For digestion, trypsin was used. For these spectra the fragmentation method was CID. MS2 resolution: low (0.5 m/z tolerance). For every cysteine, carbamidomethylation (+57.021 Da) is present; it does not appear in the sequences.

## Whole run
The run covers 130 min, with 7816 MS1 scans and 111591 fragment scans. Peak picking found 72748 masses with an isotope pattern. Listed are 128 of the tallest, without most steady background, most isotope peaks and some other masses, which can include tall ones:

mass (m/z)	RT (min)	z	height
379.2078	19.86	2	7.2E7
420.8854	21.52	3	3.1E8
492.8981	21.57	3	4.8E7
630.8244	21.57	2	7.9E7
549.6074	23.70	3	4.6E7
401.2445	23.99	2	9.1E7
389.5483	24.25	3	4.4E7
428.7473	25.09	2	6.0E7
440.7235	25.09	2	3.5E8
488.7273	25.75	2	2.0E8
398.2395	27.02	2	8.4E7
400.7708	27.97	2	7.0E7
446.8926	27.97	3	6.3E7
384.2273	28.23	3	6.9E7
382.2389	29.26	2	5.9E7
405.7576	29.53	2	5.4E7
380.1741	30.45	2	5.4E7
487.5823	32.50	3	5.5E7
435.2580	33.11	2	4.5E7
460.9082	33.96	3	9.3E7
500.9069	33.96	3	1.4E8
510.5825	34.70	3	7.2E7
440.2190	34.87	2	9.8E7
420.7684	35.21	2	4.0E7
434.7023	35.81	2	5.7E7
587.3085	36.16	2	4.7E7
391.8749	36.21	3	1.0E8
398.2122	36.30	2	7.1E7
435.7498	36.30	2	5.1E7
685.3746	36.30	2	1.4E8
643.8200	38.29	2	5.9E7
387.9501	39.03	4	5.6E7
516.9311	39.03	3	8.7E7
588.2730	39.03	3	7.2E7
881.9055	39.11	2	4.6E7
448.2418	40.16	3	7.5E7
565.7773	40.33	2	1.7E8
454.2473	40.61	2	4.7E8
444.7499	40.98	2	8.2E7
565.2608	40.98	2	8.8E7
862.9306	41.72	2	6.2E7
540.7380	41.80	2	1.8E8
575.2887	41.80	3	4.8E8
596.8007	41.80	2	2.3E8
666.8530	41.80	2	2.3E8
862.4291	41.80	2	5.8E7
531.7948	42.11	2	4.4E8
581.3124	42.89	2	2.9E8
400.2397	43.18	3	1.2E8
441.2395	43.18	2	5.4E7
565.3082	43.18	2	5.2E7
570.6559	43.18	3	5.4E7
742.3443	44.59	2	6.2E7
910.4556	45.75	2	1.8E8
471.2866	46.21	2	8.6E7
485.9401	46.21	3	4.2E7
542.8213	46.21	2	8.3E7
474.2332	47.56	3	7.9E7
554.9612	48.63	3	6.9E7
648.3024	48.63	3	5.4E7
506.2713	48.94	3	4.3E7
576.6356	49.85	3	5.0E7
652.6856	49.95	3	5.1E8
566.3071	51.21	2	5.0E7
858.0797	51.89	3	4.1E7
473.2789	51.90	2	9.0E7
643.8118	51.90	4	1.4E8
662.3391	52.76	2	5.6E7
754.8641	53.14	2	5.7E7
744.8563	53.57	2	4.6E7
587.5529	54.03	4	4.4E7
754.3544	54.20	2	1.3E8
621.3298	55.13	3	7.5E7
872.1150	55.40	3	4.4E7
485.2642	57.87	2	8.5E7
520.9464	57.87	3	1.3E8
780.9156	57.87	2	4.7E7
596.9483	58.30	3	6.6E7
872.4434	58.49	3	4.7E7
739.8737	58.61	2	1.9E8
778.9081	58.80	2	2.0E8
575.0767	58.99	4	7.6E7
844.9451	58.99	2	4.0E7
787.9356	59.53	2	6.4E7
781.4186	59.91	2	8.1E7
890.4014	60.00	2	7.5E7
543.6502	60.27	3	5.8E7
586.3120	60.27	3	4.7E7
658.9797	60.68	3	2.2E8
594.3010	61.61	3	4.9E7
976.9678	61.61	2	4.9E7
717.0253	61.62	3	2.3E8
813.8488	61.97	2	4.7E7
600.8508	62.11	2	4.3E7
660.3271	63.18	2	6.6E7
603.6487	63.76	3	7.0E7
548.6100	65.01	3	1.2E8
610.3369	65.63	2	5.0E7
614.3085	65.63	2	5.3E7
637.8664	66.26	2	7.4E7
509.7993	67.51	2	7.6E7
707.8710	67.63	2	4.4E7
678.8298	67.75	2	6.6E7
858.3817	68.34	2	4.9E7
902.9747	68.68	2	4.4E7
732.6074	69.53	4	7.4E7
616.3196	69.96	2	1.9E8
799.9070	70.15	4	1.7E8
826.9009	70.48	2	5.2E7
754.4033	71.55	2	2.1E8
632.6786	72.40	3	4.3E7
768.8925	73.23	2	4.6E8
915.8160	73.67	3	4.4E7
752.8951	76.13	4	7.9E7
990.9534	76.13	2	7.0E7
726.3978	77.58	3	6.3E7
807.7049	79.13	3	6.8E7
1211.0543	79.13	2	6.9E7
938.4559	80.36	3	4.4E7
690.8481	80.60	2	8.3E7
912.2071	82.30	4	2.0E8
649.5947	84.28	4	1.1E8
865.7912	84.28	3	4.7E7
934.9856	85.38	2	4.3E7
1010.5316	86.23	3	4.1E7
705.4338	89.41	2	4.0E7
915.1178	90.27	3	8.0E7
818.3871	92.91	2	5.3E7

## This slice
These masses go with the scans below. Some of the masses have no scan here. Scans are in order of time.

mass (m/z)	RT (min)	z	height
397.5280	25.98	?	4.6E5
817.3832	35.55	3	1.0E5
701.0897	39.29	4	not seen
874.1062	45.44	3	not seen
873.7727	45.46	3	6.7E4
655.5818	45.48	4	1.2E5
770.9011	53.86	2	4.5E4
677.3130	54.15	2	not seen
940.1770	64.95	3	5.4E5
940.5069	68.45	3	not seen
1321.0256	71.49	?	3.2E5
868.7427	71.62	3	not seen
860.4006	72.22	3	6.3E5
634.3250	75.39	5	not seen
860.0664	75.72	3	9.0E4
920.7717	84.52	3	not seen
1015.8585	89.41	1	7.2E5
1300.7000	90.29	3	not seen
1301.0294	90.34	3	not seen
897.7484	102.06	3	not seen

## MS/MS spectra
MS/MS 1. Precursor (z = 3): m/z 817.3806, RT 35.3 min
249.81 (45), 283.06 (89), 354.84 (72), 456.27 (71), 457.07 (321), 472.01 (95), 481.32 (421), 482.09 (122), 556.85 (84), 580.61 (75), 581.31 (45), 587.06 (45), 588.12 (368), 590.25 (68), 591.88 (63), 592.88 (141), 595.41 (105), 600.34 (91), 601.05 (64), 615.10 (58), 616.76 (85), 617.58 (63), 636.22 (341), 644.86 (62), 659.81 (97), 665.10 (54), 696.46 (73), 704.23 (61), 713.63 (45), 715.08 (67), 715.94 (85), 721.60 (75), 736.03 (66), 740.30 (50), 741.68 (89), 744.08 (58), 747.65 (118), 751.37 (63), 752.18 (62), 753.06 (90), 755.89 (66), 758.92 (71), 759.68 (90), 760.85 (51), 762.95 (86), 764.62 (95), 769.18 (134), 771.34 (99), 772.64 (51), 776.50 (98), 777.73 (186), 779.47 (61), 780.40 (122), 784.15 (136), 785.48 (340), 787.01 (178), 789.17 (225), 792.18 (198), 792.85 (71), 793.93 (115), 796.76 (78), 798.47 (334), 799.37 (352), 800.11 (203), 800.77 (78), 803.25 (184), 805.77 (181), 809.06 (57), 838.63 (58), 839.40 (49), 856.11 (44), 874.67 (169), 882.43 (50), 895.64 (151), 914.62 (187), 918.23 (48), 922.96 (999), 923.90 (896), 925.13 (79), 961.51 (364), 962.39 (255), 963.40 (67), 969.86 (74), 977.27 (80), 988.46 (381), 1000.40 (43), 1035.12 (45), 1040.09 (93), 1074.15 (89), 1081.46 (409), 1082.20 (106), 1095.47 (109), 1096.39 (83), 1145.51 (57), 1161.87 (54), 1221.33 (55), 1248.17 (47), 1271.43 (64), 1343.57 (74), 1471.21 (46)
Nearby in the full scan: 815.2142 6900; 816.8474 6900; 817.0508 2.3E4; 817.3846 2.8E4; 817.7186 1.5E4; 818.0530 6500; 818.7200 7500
Candidate sequences:
- QCGQMPATATTAAAQPPTAHGPER picked at isotope +1 [low, 45%]
- QCGQMPATATTAAAQ[Deamidated]PPTAHGPER [low, 40%]
- Q[Deamidated]CGQMPATATTAAAQPPTAHGPER [very low, 5%]
Identified fragments, taking the likeliest candidate:
457.07,b4-NH3
481.32,y9++
588.12,b5-NH3
595.41,y5
616.76,y12++
636.22,b13-H2O++
753.06,y15++
874.67,y18++
922.96,y19++
961.51,y9
962.39,y9 isotope
988.46,y20++
1081.46,y22++

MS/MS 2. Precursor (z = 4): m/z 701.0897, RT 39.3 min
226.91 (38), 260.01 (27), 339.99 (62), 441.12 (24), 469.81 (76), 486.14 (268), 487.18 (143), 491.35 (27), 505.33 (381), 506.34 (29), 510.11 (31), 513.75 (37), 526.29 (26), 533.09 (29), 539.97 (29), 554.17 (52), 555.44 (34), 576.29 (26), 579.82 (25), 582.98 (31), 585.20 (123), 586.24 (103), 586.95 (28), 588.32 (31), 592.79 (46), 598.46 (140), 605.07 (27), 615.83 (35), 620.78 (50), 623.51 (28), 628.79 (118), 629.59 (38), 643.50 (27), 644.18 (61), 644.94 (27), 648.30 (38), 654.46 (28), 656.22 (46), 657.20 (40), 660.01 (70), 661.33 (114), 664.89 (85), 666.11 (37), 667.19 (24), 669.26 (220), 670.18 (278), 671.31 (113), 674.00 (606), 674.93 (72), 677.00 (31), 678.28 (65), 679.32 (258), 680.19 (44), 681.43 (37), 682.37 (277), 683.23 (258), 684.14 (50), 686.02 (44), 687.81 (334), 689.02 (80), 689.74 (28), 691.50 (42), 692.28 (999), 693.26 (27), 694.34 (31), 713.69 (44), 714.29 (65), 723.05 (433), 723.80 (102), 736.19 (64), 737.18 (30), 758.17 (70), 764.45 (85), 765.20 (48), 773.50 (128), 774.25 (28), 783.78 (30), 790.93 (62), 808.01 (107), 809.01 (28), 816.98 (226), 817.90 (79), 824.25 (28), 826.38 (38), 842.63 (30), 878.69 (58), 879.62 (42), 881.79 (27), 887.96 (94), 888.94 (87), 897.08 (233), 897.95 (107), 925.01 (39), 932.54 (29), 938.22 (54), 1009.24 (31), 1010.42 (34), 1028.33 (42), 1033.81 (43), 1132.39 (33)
Candidate sequences:
- DSHISPVSDACSTGTTTPQASEKLPSK [very high, 99%]
Identified fragments:
339.99,b3
505.33,b10++
585.20,b11++
598.46,y17+++
628.79,b12++
679.32,b13++
723.05,y14++
764.45,y15-H2O++
773.50,y15++
808.01,y16-H2O++
816.98,y16++
887.96,y17-H2O++
897.08,y17++

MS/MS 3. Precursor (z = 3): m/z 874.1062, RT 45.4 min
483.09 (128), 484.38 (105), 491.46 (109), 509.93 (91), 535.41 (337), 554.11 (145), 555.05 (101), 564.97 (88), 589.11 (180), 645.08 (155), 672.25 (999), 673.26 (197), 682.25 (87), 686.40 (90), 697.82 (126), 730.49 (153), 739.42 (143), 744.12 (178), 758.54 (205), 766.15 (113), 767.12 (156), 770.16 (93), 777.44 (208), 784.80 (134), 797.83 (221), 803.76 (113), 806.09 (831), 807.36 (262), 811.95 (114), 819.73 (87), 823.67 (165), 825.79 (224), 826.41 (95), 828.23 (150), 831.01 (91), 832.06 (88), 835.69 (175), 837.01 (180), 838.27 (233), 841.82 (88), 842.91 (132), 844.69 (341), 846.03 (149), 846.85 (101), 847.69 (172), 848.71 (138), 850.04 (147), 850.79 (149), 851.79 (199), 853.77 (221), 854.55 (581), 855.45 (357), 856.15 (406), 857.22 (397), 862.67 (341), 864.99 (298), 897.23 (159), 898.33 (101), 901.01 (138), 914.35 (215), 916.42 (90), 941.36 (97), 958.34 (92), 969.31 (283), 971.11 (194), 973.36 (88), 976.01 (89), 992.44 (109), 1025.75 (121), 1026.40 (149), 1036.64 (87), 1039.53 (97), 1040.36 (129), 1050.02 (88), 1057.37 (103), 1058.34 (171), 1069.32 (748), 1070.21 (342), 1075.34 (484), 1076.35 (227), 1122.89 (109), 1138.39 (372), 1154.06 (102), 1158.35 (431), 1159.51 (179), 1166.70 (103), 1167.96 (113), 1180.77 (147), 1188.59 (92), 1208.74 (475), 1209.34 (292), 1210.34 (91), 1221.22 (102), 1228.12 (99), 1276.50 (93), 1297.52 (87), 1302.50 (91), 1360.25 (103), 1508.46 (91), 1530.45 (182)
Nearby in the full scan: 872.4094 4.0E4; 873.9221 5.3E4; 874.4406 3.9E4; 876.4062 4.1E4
Candidate sequences:
- NSSGHAQGSAIVNVLDRPGPCQN[Deamidated]LK [low, 45%]
- NSSGHAQGSAIVNVLDRPGPCQ[Deamidated]NLK [very low, 20%]
- NSSGHAQGSAIVNVLDRPGPCQNLK picked at isotope +1 [very low, 10%]
- NSSGHAQGSAIVN[Deamidated]VLDRPGPCQNLK [very low, 5%]
Identified fragments, taking the likeliest candidate:
483.09,b5
554.11,b6
682.25,b7
739.42,b8
806.09,y14++
826.41,b9
862.67,y15++
914.35,y8
992.44,b11-H2O
1069.32,y20++
1138.39,y21++
1166.70,y22++

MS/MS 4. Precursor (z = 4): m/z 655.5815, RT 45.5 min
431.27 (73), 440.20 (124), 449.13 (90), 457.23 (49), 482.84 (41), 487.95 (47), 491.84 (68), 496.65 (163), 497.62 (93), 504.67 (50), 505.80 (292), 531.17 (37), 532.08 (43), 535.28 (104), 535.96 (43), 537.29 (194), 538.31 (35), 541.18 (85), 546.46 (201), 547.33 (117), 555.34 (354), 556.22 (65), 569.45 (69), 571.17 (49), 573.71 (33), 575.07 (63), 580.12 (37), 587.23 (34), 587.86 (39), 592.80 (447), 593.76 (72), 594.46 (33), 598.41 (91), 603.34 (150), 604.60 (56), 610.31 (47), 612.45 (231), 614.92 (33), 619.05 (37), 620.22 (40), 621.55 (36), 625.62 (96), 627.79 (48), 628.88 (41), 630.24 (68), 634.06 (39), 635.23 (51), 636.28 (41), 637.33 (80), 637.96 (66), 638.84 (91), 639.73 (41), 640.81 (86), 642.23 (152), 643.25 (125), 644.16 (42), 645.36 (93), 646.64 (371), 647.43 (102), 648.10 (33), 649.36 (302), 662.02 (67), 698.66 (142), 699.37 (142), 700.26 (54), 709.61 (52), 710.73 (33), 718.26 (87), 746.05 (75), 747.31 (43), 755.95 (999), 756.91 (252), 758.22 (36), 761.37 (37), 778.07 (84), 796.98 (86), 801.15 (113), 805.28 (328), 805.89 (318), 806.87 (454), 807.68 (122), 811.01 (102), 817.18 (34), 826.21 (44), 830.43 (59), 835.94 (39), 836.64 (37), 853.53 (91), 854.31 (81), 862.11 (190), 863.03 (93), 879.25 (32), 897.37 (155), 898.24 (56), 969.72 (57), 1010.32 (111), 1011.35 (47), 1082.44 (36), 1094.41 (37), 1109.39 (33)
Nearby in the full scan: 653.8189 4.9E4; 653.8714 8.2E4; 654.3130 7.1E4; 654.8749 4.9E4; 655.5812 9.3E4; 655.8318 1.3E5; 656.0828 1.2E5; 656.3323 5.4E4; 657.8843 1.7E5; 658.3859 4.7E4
Candidate sequences:
- NSSGHAQGSAIVNVLDRPGPCQNLK [very high, 99%]
Identified fragments:
449.13,b10++
505.80,b11++
535.28,y9++
537.29,b6-NH3 or y14+++
546.46,b12-H2O++
555.34,b12++
592.80,y10++ or y16-H2O+++
603.34,b13-H2O++
612.45,b13++
645.36,y5-NH3
646.64,y18+++
649.36,y11++
699.37,y12++
718.26,b15++
755.95,y13++
778.07,y22+++
805.28,y14++
806.87,y23+++
862.11,y15++
897.37,b10
898.24,b10 isotope
1010.32,b11
1011.35,b11 isotope

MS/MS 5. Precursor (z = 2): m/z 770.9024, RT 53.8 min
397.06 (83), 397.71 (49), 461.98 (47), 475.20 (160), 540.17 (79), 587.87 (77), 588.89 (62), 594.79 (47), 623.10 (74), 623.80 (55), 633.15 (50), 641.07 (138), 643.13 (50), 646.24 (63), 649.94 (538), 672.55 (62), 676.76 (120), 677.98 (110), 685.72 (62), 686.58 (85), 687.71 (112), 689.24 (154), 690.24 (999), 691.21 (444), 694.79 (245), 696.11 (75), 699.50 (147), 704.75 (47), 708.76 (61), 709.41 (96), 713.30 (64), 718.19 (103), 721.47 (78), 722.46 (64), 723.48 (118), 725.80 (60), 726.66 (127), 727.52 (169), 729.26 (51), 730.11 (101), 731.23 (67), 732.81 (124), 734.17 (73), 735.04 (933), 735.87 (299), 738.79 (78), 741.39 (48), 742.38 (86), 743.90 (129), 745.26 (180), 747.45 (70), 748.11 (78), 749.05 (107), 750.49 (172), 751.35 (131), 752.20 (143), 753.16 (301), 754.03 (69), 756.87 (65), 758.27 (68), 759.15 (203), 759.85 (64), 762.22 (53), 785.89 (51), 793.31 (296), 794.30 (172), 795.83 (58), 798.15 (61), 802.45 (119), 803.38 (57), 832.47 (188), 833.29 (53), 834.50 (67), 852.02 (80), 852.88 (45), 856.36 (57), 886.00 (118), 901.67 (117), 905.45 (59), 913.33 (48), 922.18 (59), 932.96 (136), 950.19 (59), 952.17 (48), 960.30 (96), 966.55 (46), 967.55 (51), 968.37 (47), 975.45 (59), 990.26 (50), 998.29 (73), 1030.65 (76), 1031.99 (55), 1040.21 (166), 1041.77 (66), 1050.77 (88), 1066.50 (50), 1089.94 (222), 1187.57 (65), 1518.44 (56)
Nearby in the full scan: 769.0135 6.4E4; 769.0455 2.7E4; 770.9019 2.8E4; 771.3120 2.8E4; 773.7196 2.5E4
Candidate sequences: not identified

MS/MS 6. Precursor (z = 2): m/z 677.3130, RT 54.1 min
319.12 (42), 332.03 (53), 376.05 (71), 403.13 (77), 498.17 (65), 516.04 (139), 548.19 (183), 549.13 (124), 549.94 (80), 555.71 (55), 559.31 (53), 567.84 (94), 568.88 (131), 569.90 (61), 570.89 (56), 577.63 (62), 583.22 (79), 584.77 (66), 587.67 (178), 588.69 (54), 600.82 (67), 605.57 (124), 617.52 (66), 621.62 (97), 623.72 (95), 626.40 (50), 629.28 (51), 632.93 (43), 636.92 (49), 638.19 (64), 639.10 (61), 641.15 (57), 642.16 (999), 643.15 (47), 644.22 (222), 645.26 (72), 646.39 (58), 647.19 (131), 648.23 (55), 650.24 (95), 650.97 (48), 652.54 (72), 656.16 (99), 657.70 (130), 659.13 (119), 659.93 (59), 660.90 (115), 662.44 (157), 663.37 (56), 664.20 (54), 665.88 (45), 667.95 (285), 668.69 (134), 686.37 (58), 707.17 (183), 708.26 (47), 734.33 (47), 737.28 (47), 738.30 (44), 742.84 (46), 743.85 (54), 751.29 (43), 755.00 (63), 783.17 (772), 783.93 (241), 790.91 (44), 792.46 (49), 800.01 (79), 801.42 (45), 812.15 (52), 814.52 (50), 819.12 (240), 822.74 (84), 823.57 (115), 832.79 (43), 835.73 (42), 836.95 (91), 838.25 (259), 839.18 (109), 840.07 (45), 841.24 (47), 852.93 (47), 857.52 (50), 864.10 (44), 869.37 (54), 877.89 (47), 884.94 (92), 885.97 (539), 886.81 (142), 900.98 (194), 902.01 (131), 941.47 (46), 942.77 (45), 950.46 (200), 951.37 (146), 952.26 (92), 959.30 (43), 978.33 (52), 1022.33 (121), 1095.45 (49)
Candidate sequences:
- SMIALMDTDGSGR [high, 90%]
Identified fragments:
319.12,y3
332.03,b3
376.05,y4
403.13,b4
498.17,b5-H2O
516.04,b5
629.28,b6-H2O
647.19,b6
648.23,b6 isotope
707.17,y7
708.26,y7 isotope
838.25,y8
839.18,y8 isotope
978.33,b9
1022.33,y10

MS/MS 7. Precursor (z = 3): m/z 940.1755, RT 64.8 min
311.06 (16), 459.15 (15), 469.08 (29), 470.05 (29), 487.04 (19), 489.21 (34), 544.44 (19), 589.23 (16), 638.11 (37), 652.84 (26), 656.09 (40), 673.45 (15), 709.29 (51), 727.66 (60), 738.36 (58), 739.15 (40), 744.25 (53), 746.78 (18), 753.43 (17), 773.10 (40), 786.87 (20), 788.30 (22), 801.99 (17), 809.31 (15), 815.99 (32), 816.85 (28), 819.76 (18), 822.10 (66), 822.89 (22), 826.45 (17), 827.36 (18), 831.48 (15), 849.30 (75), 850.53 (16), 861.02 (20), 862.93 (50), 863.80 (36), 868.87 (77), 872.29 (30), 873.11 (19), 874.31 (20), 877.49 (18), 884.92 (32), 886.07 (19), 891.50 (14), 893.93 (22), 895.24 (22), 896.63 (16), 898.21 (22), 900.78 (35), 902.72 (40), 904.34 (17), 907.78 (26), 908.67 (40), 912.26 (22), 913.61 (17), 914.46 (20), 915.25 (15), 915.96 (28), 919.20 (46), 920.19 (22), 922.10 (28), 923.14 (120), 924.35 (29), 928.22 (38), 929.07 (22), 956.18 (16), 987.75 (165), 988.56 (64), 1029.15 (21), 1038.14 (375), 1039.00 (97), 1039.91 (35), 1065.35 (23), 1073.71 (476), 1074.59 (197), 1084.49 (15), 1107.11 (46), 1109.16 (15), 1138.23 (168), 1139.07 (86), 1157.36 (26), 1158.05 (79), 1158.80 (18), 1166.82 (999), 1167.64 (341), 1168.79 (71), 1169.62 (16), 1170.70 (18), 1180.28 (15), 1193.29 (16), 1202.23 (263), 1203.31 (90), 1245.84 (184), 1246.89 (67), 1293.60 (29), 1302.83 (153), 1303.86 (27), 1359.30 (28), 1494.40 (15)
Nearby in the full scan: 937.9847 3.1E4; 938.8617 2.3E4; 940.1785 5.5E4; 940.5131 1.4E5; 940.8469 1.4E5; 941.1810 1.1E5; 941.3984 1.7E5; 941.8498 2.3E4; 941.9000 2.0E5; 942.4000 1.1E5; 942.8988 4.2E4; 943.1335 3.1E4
Candidate sequences:
- LTNSAGEATETLNVIVLDKPGPPTGPVK [very high, 99%]
Identified fragments:
469.08,b5-H2O
709.29,y14++
744.25,b8
815.99,y16++
849.30,y9
923.14,y18++
987.75,y19++
1038.14,y20++
1073.71,y21++
1138.23,y22++
1166.82,y23++
1202.23,y24++
1245.84,y25++
1302.83,y26++

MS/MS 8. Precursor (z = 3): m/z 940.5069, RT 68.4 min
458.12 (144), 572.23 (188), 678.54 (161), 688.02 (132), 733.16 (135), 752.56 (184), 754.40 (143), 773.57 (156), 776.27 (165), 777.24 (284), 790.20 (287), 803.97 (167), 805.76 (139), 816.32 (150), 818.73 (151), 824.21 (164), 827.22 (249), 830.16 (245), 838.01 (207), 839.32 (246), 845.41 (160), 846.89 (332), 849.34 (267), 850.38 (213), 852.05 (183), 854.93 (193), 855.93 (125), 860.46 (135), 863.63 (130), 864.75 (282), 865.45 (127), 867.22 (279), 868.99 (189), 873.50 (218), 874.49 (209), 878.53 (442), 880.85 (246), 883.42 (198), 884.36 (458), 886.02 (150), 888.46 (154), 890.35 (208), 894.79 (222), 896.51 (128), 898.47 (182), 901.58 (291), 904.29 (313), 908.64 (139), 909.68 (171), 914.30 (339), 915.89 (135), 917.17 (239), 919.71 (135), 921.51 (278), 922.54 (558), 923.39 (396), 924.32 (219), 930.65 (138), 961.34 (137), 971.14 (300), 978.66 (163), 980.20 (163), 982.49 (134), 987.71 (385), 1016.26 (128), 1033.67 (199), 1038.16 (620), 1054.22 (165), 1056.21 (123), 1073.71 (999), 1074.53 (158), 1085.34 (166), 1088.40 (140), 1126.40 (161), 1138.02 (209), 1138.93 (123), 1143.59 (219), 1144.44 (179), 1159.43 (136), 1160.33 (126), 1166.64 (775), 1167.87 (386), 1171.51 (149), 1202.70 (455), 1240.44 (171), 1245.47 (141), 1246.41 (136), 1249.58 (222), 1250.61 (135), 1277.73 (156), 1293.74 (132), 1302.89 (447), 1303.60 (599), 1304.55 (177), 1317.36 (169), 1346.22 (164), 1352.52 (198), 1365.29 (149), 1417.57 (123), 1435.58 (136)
Candidate sequences:
- LTN[Deamidated]SAGEATETLNVIVLDKPGPPTGPVK [low, 45%]
- LTNSAGEATETLN[Deamidated]VIVLDKPGPPTGPVK [very low, 35%]
- LTNSAGEATETLNVIVLDKPGPPTGPVK picked at isotope +1 [very low, 10%]
Identified fragments, taking the likeliest candidate:
752.56,y8
816.32,y16++
849.34,y9
864.75,b17++
987.71,y19++
1038.16,y20++
1073.71,y21++
1166.64,y23++
1171.51,b12-H2O
1302.89,y26++
1303.60,b13
1304.55,b13 isotope

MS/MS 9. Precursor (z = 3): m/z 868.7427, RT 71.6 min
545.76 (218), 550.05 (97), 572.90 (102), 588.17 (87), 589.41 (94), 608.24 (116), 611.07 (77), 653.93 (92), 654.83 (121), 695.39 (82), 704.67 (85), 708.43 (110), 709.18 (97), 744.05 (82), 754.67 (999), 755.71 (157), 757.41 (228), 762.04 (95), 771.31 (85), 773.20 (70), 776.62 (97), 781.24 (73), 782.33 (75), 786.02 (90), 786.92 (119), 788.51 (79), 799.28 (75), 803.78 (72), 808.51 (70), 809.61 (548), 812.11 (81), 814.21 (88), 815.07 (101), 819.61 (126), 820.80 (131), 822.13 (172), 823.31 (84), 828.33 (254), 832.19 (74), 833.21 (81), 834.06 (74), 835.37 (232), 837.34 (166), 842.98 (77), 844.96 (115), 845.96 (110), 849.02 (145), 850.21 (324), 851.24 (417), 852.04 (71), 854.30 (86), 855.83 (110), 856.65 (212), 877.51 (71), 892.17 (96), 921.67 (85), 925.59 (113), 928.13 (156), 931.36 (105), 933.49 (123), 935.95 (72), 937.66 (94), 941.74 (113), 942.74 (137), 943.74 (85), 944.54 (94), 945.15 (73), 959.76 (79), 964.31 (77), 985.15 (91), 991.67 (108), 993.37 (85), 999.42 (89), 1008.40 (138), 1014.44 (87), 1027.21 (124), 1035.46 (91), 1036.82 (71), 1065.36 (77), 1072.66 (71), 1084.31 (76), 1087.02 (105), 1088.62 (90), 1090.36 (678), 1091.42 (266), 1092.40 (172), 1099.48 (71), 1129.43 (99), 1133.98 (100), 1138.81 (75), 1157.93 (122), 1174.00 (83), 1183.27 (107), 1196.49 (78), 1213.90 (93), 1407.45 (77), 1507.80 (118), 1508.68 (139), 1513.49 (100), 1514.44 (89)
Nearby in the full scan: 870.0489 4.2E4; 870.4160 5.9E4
Candidate sequences:
- LYKEEGLSYIWMPTPDMSTEGR picked at isotope +1 [moderate, 75%]
Identified fragments:
757.41,b12++
856.65,b14++
942.74,y16++
993.37,y9
1035.46,y18++
1090.36,y10
1091.42,y10 isotope
1196.49,b10
1407.45,y12

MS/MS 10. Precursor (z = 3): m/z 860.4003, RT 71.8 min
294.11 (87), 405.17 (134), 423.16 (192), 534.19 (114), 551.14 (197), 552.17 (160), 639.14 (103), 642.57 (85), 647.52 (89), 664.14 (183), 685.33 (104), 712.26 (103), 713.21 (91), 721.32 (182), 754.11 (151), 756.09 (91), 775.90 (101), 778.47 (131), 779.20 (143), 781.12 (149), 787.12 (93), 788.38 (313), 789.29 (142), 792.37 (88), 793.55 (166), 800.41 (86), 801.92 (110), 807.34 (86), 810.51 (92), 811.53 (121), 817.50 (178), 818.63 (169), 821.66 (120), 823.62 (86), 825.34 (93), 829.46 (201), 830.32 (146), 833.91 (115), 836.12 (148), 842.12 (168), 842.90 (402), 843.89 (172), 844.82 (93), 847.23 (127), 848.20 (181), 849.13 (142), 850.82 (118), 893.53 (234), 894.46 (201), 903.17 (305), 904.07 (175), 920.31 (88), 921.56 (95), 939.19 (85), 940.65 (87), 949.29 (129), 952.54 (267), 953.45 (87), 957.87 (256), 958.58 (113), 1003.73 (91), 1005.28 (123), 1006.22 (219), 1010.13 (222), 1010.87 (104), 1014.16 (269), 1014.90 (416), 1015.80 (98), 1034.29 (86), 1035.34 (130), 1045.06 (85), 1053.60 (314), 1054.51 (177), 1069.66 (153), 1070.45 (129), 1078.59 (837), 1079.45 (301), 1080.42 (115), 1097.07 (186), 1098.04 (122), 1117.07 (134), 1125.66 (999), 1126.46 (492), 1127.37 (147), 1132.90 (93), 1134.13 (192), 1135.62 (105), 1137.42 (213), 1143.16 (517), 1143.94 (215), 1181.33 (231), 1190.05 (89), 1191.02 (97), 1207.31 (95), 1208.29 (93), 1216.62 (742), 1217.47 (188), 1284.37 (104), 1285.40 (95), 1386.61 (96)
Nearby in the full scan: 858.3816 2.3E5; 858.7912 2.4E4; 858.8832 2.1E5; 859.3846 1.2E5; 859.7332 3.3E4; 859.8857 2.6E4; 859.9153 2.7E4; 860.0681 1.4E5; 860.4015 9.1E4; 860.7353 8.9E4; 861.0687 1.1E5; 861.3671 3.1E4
Candidate sequences:
- RAGAEGSSNVFSMFDQTQ[Deamidated]IQEFK picked at isotope +1 [high, 85%]
Identified fragments:
294.11,y2
405.17,y3-H2O
423.16,y3
534.19,y4-NH3
551.14,y4
664.14,y5
721.32,b14++
825.34,y13++
842.90,b16++
893.53,b17++
957.87,b18++
1014.90,b19++
1078.59,b20++
1137.42,y9
1143.16,b21++
1216.62,b22++
1284.37,y10
1285.40,y10 isotope

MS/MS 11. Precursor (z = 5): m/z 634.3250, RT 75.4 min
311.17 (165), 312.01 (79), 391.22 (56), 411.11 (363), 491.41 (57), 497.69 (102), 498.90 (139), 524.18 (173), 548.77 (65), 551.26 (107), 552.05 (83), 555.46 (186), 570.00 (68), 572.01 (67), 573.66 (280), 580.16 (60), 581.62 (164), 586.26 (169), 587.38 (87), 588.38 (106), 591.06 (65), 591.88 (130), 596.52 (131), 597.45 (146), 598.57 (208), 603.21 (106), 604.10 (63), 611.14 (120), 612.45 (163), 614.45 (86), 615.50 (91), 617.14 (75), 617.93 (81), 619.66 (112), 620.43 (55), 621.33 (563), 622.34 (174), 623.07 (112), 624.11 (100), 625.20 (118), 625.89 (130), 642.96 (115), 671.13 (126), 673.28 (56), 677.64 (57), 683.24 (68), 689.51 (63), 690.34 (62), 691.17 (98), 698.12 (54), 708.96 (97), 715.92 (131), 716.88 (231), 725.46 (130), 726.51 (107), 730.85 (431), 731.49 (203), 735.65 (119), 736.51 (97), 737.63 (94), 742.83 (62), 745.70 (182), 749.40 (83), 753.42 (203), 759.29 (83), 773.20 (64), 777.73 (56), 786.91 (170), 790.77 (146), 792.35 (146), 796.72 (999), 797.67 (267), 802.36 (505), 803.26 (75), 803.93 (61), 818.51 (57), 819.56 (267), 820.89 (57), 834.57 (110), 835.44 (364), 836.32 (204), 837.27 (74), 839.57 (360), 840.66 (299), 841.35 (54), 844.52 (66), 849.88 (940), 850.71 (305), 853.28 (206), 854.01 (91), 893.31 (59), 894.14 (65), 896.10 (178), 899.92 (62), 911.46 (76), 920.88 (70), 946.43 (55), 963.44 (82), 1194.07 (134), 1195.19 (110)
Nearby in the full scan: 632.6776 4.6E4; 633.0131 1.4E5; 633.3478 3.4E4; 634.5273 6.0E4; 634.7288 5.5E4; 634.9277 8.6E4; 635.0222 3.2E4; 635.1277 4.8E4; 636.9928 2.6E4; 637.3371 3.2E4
Candidate sequences:
- LRPLMPAIAHALFMDITHDNECPIVHR [very high, 99%]
Identified fragments:
391.22,y6++
411.11,y3
524.18,y4
586.26,b11++
611.14,b5
621.33,y5
622.34,y5 isotope
642.96,b12++
796.72,b21+++
839.57,b15++
849.88,b22+++
893.31,y7-NH3
896.10,b16++
963.44,b9
1194.07,b21++

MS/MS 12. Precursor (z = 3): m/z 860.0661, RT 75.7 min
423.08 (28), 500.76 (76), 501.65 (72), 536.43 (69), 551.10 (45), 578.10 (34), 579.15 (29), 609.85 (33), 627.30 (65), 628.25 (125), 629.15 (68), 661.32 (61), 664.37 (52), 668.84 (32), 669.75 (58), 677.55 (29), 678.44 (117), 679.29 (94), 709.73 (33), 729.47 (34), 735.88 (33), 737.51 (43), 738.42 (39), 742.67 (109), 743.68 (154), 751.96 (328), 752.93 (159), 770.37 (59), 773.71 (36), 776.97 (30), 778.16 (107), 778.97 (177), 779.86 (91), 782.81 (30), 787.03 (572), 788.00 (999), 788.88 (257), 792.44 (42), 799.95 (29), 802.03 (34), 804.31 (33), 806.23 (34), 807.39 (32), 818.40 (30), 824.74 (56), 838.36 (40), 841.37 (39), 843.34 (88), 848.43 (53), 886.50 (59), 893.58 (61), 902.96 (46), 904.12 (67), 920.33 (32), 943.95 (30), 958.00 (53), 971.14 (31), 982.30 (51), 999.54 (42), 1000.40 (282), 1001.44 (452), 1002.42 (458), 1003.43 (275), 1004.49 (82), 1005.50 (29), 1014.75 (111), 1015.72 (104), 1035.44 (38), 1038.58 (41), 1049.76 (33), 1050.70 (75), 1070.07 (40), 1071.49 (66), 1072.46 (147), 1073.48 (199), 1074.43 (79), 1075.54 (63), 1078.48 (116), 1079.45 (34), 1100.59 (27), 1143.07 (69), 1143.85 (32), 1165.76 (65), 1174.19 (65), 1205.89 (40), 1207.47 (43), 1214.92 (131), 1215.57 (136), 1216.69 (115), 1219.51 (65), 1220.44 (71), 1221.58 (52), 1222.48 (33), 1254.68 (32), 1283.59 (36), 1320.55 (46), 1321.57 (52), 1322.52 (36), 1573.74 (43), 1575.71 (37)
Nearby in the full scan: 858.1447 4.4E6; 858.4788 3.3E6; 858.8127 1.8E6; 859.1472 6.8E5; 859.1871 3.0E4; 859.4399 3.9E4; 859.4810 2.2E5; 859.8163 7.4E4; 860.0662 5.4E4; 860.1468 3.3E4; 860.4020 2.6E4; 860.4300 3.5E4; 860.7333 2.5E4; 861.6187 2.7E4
Candidate sequences:
- RAGAEGSSN[Deamidated]VFSMFDQTQIQEFK [moderate, 65%]
- RAGAEGSSNVFSMFDQ[Deamidated]TQIQEFK [very low, 5%]
The peaks do not settle the modification site.
Identified fragments, taking the likeliest candidate:
423.08,y3
664.37,y5
742.67,y12-H2O++ or y12-NH3++
792.44,y6
843.34,b16++
893.58,y7
958.00,b18++
1014.75,b19++
1078.48,b20++
1143.07,b21++
1283.59,y10

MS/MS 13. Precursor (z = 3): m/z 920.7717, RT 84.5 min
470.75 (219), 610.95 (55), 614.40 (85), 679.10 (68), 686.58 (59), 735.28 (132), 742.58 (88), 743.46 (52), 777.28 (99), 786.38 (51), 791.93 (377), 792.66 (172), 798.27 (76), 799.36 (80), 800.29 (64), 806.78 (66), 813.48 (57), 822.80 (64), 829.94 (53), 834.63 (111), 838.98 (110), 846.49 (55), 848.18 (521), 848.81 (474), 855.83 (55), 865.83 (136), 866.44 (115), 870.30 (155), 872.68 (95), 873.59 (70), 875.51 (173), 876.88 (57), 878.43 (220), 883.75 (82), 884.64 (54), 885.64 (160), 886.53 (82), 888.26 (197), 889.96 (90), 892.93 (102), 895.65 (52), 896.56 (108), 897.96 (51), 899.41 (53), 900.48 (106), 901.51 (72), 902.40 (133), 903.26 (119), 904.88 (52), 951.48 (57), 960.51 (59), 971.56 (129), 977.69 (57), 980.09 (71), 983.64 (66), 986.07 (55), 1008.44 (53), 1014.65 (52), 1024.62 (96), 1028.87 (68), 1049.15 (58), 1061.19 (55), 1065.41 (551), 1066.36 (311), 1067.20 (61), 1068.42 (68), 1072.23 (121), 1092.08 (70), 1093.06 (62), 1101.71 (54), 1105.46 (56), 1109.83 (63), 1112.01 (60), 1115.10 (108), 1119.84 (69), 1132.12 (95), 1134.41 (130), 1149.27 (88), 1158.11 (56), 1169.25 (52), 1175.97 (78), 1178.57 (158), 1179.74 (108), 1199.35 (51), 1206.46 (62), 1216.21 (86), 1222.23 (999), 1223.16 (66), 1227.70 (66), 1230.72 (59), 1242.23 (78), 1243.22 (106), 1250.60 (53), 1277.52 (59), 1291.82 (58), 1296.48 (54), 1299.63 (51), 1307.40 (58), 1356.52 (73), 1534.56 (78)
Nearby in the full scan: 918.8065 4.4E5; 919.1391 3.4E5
Candidate sequences:
- RRSLGDMS[Phospho]DEELLLPIDDYLAMK [low, 45%]
- RRS[Phospho]LGDMSDEELLLPIDDYLAMK [very low, 25%]
The peaks do not settle the modification site.
Identified fragments, taking the likeliest candidate:
614.40,b10++
686.58,b12-H3PO4++
735.28,b12++
791.93,b13++
848.81,b14++
951.48,y8-NH3
1065.41,y9
1066.36,y9 isotope
1132.12,y20-H3PO4++
1178.57,y10
1179.74,y10 isotope
1242.23,b21++
1291.82,y11
1356.52,b11

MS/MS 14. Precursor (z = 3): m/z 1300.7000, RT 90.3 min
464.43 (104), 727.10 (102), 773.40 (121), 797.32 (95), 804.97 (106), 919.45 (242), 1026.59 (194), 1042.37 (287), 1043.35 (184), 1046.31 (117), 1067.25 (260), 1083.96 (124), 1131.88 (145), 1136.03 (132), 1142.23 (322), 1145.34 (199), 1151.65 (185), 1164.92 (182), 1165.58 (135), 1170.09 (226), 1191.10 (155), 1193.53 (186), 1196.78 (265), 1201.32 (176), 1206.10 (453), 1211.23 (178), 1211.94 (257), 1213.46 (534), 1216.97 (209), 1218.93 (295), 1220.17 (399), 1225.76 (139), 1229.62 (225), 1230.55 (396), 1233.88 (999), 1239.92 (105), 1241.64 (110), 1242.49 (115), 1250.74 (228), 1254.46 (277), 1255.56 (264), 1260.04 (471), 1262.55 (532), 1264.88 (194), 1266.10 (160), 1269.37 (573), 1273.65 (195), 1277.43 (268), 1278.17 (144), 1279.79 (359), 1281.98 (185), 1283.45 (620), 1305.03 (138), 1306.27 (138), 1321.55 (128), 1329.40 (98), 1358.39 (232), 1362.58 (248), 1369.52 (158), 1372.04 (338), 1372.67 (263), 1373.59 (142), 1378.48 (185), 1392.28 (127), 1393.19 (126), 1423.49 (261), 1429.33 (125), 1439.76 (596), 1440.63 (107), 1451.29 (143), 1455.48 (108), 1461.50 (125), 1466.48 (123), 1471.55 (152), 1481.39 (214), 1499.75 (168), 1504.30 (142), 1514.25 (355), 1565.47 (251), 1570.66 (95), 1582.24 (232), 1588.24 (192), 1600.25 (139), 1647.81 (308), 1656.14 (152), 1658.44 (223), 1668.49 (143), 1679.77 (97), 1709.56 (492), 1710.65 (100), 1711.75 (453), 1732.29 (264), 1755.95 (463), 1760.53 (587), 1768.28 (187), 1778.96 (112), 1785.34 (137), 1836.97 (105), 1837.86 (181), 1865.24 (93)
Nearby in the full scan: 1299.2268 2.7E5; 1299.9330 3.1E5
Candidate sequences:
- LPAVGGNEGVGQVIAVGSSVSALKPGDWVIPANAGLGTWR [high, 90%]
Identified fragments:
919.45,y17++
1042.37,y10
1043.35,y10 isotope
1220.17,y24++
1230.55,b27++
1254.46,y12
1255.56,y12 isotope
1269.37,y25++
1305.03,y26++
1362.58,b15
1461.50,b16
1514.25,b32++
1570.66,b33++
1709.56,y16
1710.65,y16 isotope
1760.53,y36++
1837.86,y17

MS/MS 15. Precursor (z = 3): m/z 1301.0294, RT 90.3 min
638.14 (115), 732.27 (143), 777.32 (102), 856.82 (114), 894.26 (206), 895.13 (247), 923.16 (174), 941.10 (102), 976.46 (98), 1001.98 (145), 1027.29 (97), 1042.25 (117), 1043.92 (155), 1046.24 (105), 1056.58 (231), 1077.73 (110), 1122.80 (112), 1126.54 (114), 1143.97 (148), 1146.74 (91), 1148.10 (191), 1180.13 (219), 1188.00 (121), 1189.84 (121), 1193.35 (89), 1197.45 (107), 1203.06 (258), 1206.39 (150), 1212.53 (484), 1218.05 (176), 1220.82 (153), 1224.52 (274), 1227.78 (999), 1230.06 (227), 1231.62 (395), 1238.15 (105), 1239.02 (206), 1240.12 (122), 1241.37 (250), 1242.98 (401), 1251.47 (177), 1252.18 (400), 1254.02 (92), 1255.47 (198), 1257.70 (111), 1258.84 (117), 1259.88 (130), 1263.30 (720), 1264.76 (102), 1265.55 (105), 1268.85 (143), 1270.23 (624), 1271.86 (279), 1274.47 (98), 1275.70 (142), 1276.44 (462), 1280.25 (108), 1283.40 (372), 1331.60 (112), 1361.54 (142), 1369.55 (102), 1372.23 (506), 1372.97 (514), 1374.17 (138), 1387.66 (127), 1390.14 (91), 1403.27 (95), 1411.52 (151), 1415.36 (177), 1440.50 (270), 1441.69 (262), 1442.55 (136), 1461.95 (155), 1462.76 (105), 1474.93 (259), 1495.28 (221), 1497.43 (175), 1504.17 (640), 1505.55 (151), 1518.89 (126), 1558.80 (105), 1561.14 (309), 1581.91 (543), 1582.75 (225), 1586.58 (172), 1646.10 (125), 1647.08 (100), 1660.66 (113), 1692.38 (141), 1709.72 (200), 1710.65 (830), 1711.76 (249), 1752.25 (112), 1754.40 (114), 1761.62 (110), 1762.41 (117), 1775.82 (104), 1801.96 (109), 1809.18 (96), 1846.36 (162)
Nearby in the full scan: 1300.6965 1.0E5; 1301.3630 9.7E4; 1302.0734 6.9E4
Candidate sequences:
- LPAVGGNEGVGQVIAVGSSVSALKPGDWVIPAN[Deamidated]AGLGTWR [very low, 25%]
Identified fragments:
777.32,b9-H2O
1220.82,y24++
1263.30,y39+++
1270.23,y25++
1372.97,b29++
1461.95,b16
1462.76,b16 isotope
1504.17,y30++
1518.89,b17
1710.65,y16
1711.76,y16 isotope
1846.36,y38++

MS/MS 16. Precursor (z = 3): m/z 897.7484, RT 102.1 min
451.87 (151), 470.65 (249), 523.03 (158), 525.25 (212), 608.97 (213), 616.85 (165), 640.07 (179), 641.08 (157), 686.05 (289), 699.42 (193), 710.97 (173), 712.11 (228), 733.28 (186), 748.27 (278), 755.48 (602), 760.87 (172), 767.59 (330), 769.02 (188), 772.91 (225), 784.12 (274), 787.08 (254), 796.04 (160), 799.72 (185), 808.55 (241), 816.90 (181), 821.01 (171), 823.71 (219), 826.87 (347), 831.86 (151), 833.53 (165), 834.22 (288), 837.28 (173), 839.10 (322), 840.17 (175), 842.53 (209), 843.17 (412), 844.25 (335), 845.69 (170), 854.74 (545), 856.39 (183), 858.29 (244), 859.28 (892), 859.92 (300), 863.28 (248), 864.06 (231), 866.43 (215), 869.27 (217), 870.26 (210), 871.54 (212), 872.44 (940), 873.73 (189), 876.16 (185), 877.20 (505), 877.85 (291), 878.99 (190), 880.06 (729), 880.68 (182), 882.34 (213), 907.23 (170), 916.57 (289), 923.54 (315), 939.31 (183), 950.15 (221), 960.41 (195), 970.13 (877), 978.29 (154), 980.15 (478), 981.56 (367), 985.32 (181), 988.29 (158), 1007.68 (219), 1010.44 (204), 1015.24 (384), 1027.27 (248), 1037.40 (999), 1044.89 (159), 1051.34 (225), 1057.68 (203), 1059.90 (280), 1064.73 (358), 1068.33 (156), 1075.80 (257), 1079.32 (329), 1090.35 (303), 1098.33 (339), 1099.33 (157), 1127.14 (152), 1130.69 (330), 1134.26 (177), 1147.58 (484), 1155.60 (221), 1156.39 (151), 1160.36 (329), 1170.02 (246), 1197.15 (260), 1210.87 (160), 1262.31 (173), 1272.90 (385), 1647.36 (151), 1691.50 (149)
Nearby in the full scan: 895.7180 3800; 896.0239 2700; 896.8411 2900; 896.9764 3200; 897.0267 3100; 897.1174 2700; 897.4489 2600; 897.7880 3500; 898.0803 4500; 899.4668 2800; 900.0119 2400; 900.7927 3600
Candidate sequences:
- IDSDSDGFLTENELSQ[Deamidated]WIQMSFK [low, 55%]
- SENRNEGSSQAAKANSDTQTPSHFK [very low, 10%]
The evidence is split between these peptides.
Identified fragments, taking the likeliest candidate:
699.42,y11++
769.02,b14++
821.01,y13++
837.28,b8
871.54,y14++
877.20,b16++
939.31,y7
970.13,b17++
1051.34,b10
1068.33,y8
1090.35,b19++
1155.60,y9
1272.90,b22++

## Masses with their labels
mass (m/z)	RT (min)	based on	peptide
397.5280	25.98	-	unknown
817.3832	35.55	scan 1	QCGQMPATATTAAAQPPTAHGPER picked at isotope +1 (modification uncertain)
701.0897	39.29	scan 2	DSHISPVSDACSTGTTTPQASEKLPSK
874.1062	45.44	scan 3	NSSGHAQGSAIVNVLDRPGPCQN[Deamidated]LK (modification uncertain)
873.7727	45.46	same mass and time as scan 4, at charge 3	NSSGHAQGSAIVNVLDRPGPCQNLK
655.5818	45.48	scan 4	NSSGHAQGSAIVNVLDRPGPCQNLK
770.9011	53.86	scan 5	unknown
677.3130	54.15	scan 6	SMIALMDTDGSGR
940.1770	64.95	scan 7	LTNSAGEATETLNVIVLDKPGPPTGPVK
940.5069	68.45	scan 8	LTN[Deamidated]SAGEATETLNVIVLDKPGPPTGPVK (modification uncertain)
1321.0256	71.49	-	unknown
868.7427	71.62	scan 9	LYKEEGLSYIWMPTPDMSTEGR picked at isotope +1 (uncertain)
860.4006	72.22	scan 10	RAGAEGSSNVFSMFDQTQ[Deamidated]IQEFK picked at isotope +1
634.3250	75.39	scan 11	LRPLMPAIAHALFMDITHDNECPIVHR
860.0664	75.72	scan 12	RAGAEGSSN[Deamidated]VFSMFDQTQIQEFK (uncertain)
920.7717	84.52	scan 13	RRSLGDMS[Phospho]DEELLLPIDDYLAMK (only a guess)
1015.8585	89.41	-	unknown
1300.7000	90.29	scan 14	LPAVGGNEGVGQVIAVGSSVSALKPGDWVIPANAGLGTWR
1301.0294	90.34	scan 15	LPAVGGNEGVGQVIAVGSSVSALKPGDWVIPAN[Deamidated]AGLGTWR (only a guess)
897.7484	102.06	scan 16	IDSDSDGFLTENELSQ[Deamidated]WIQMSFK (uncertain)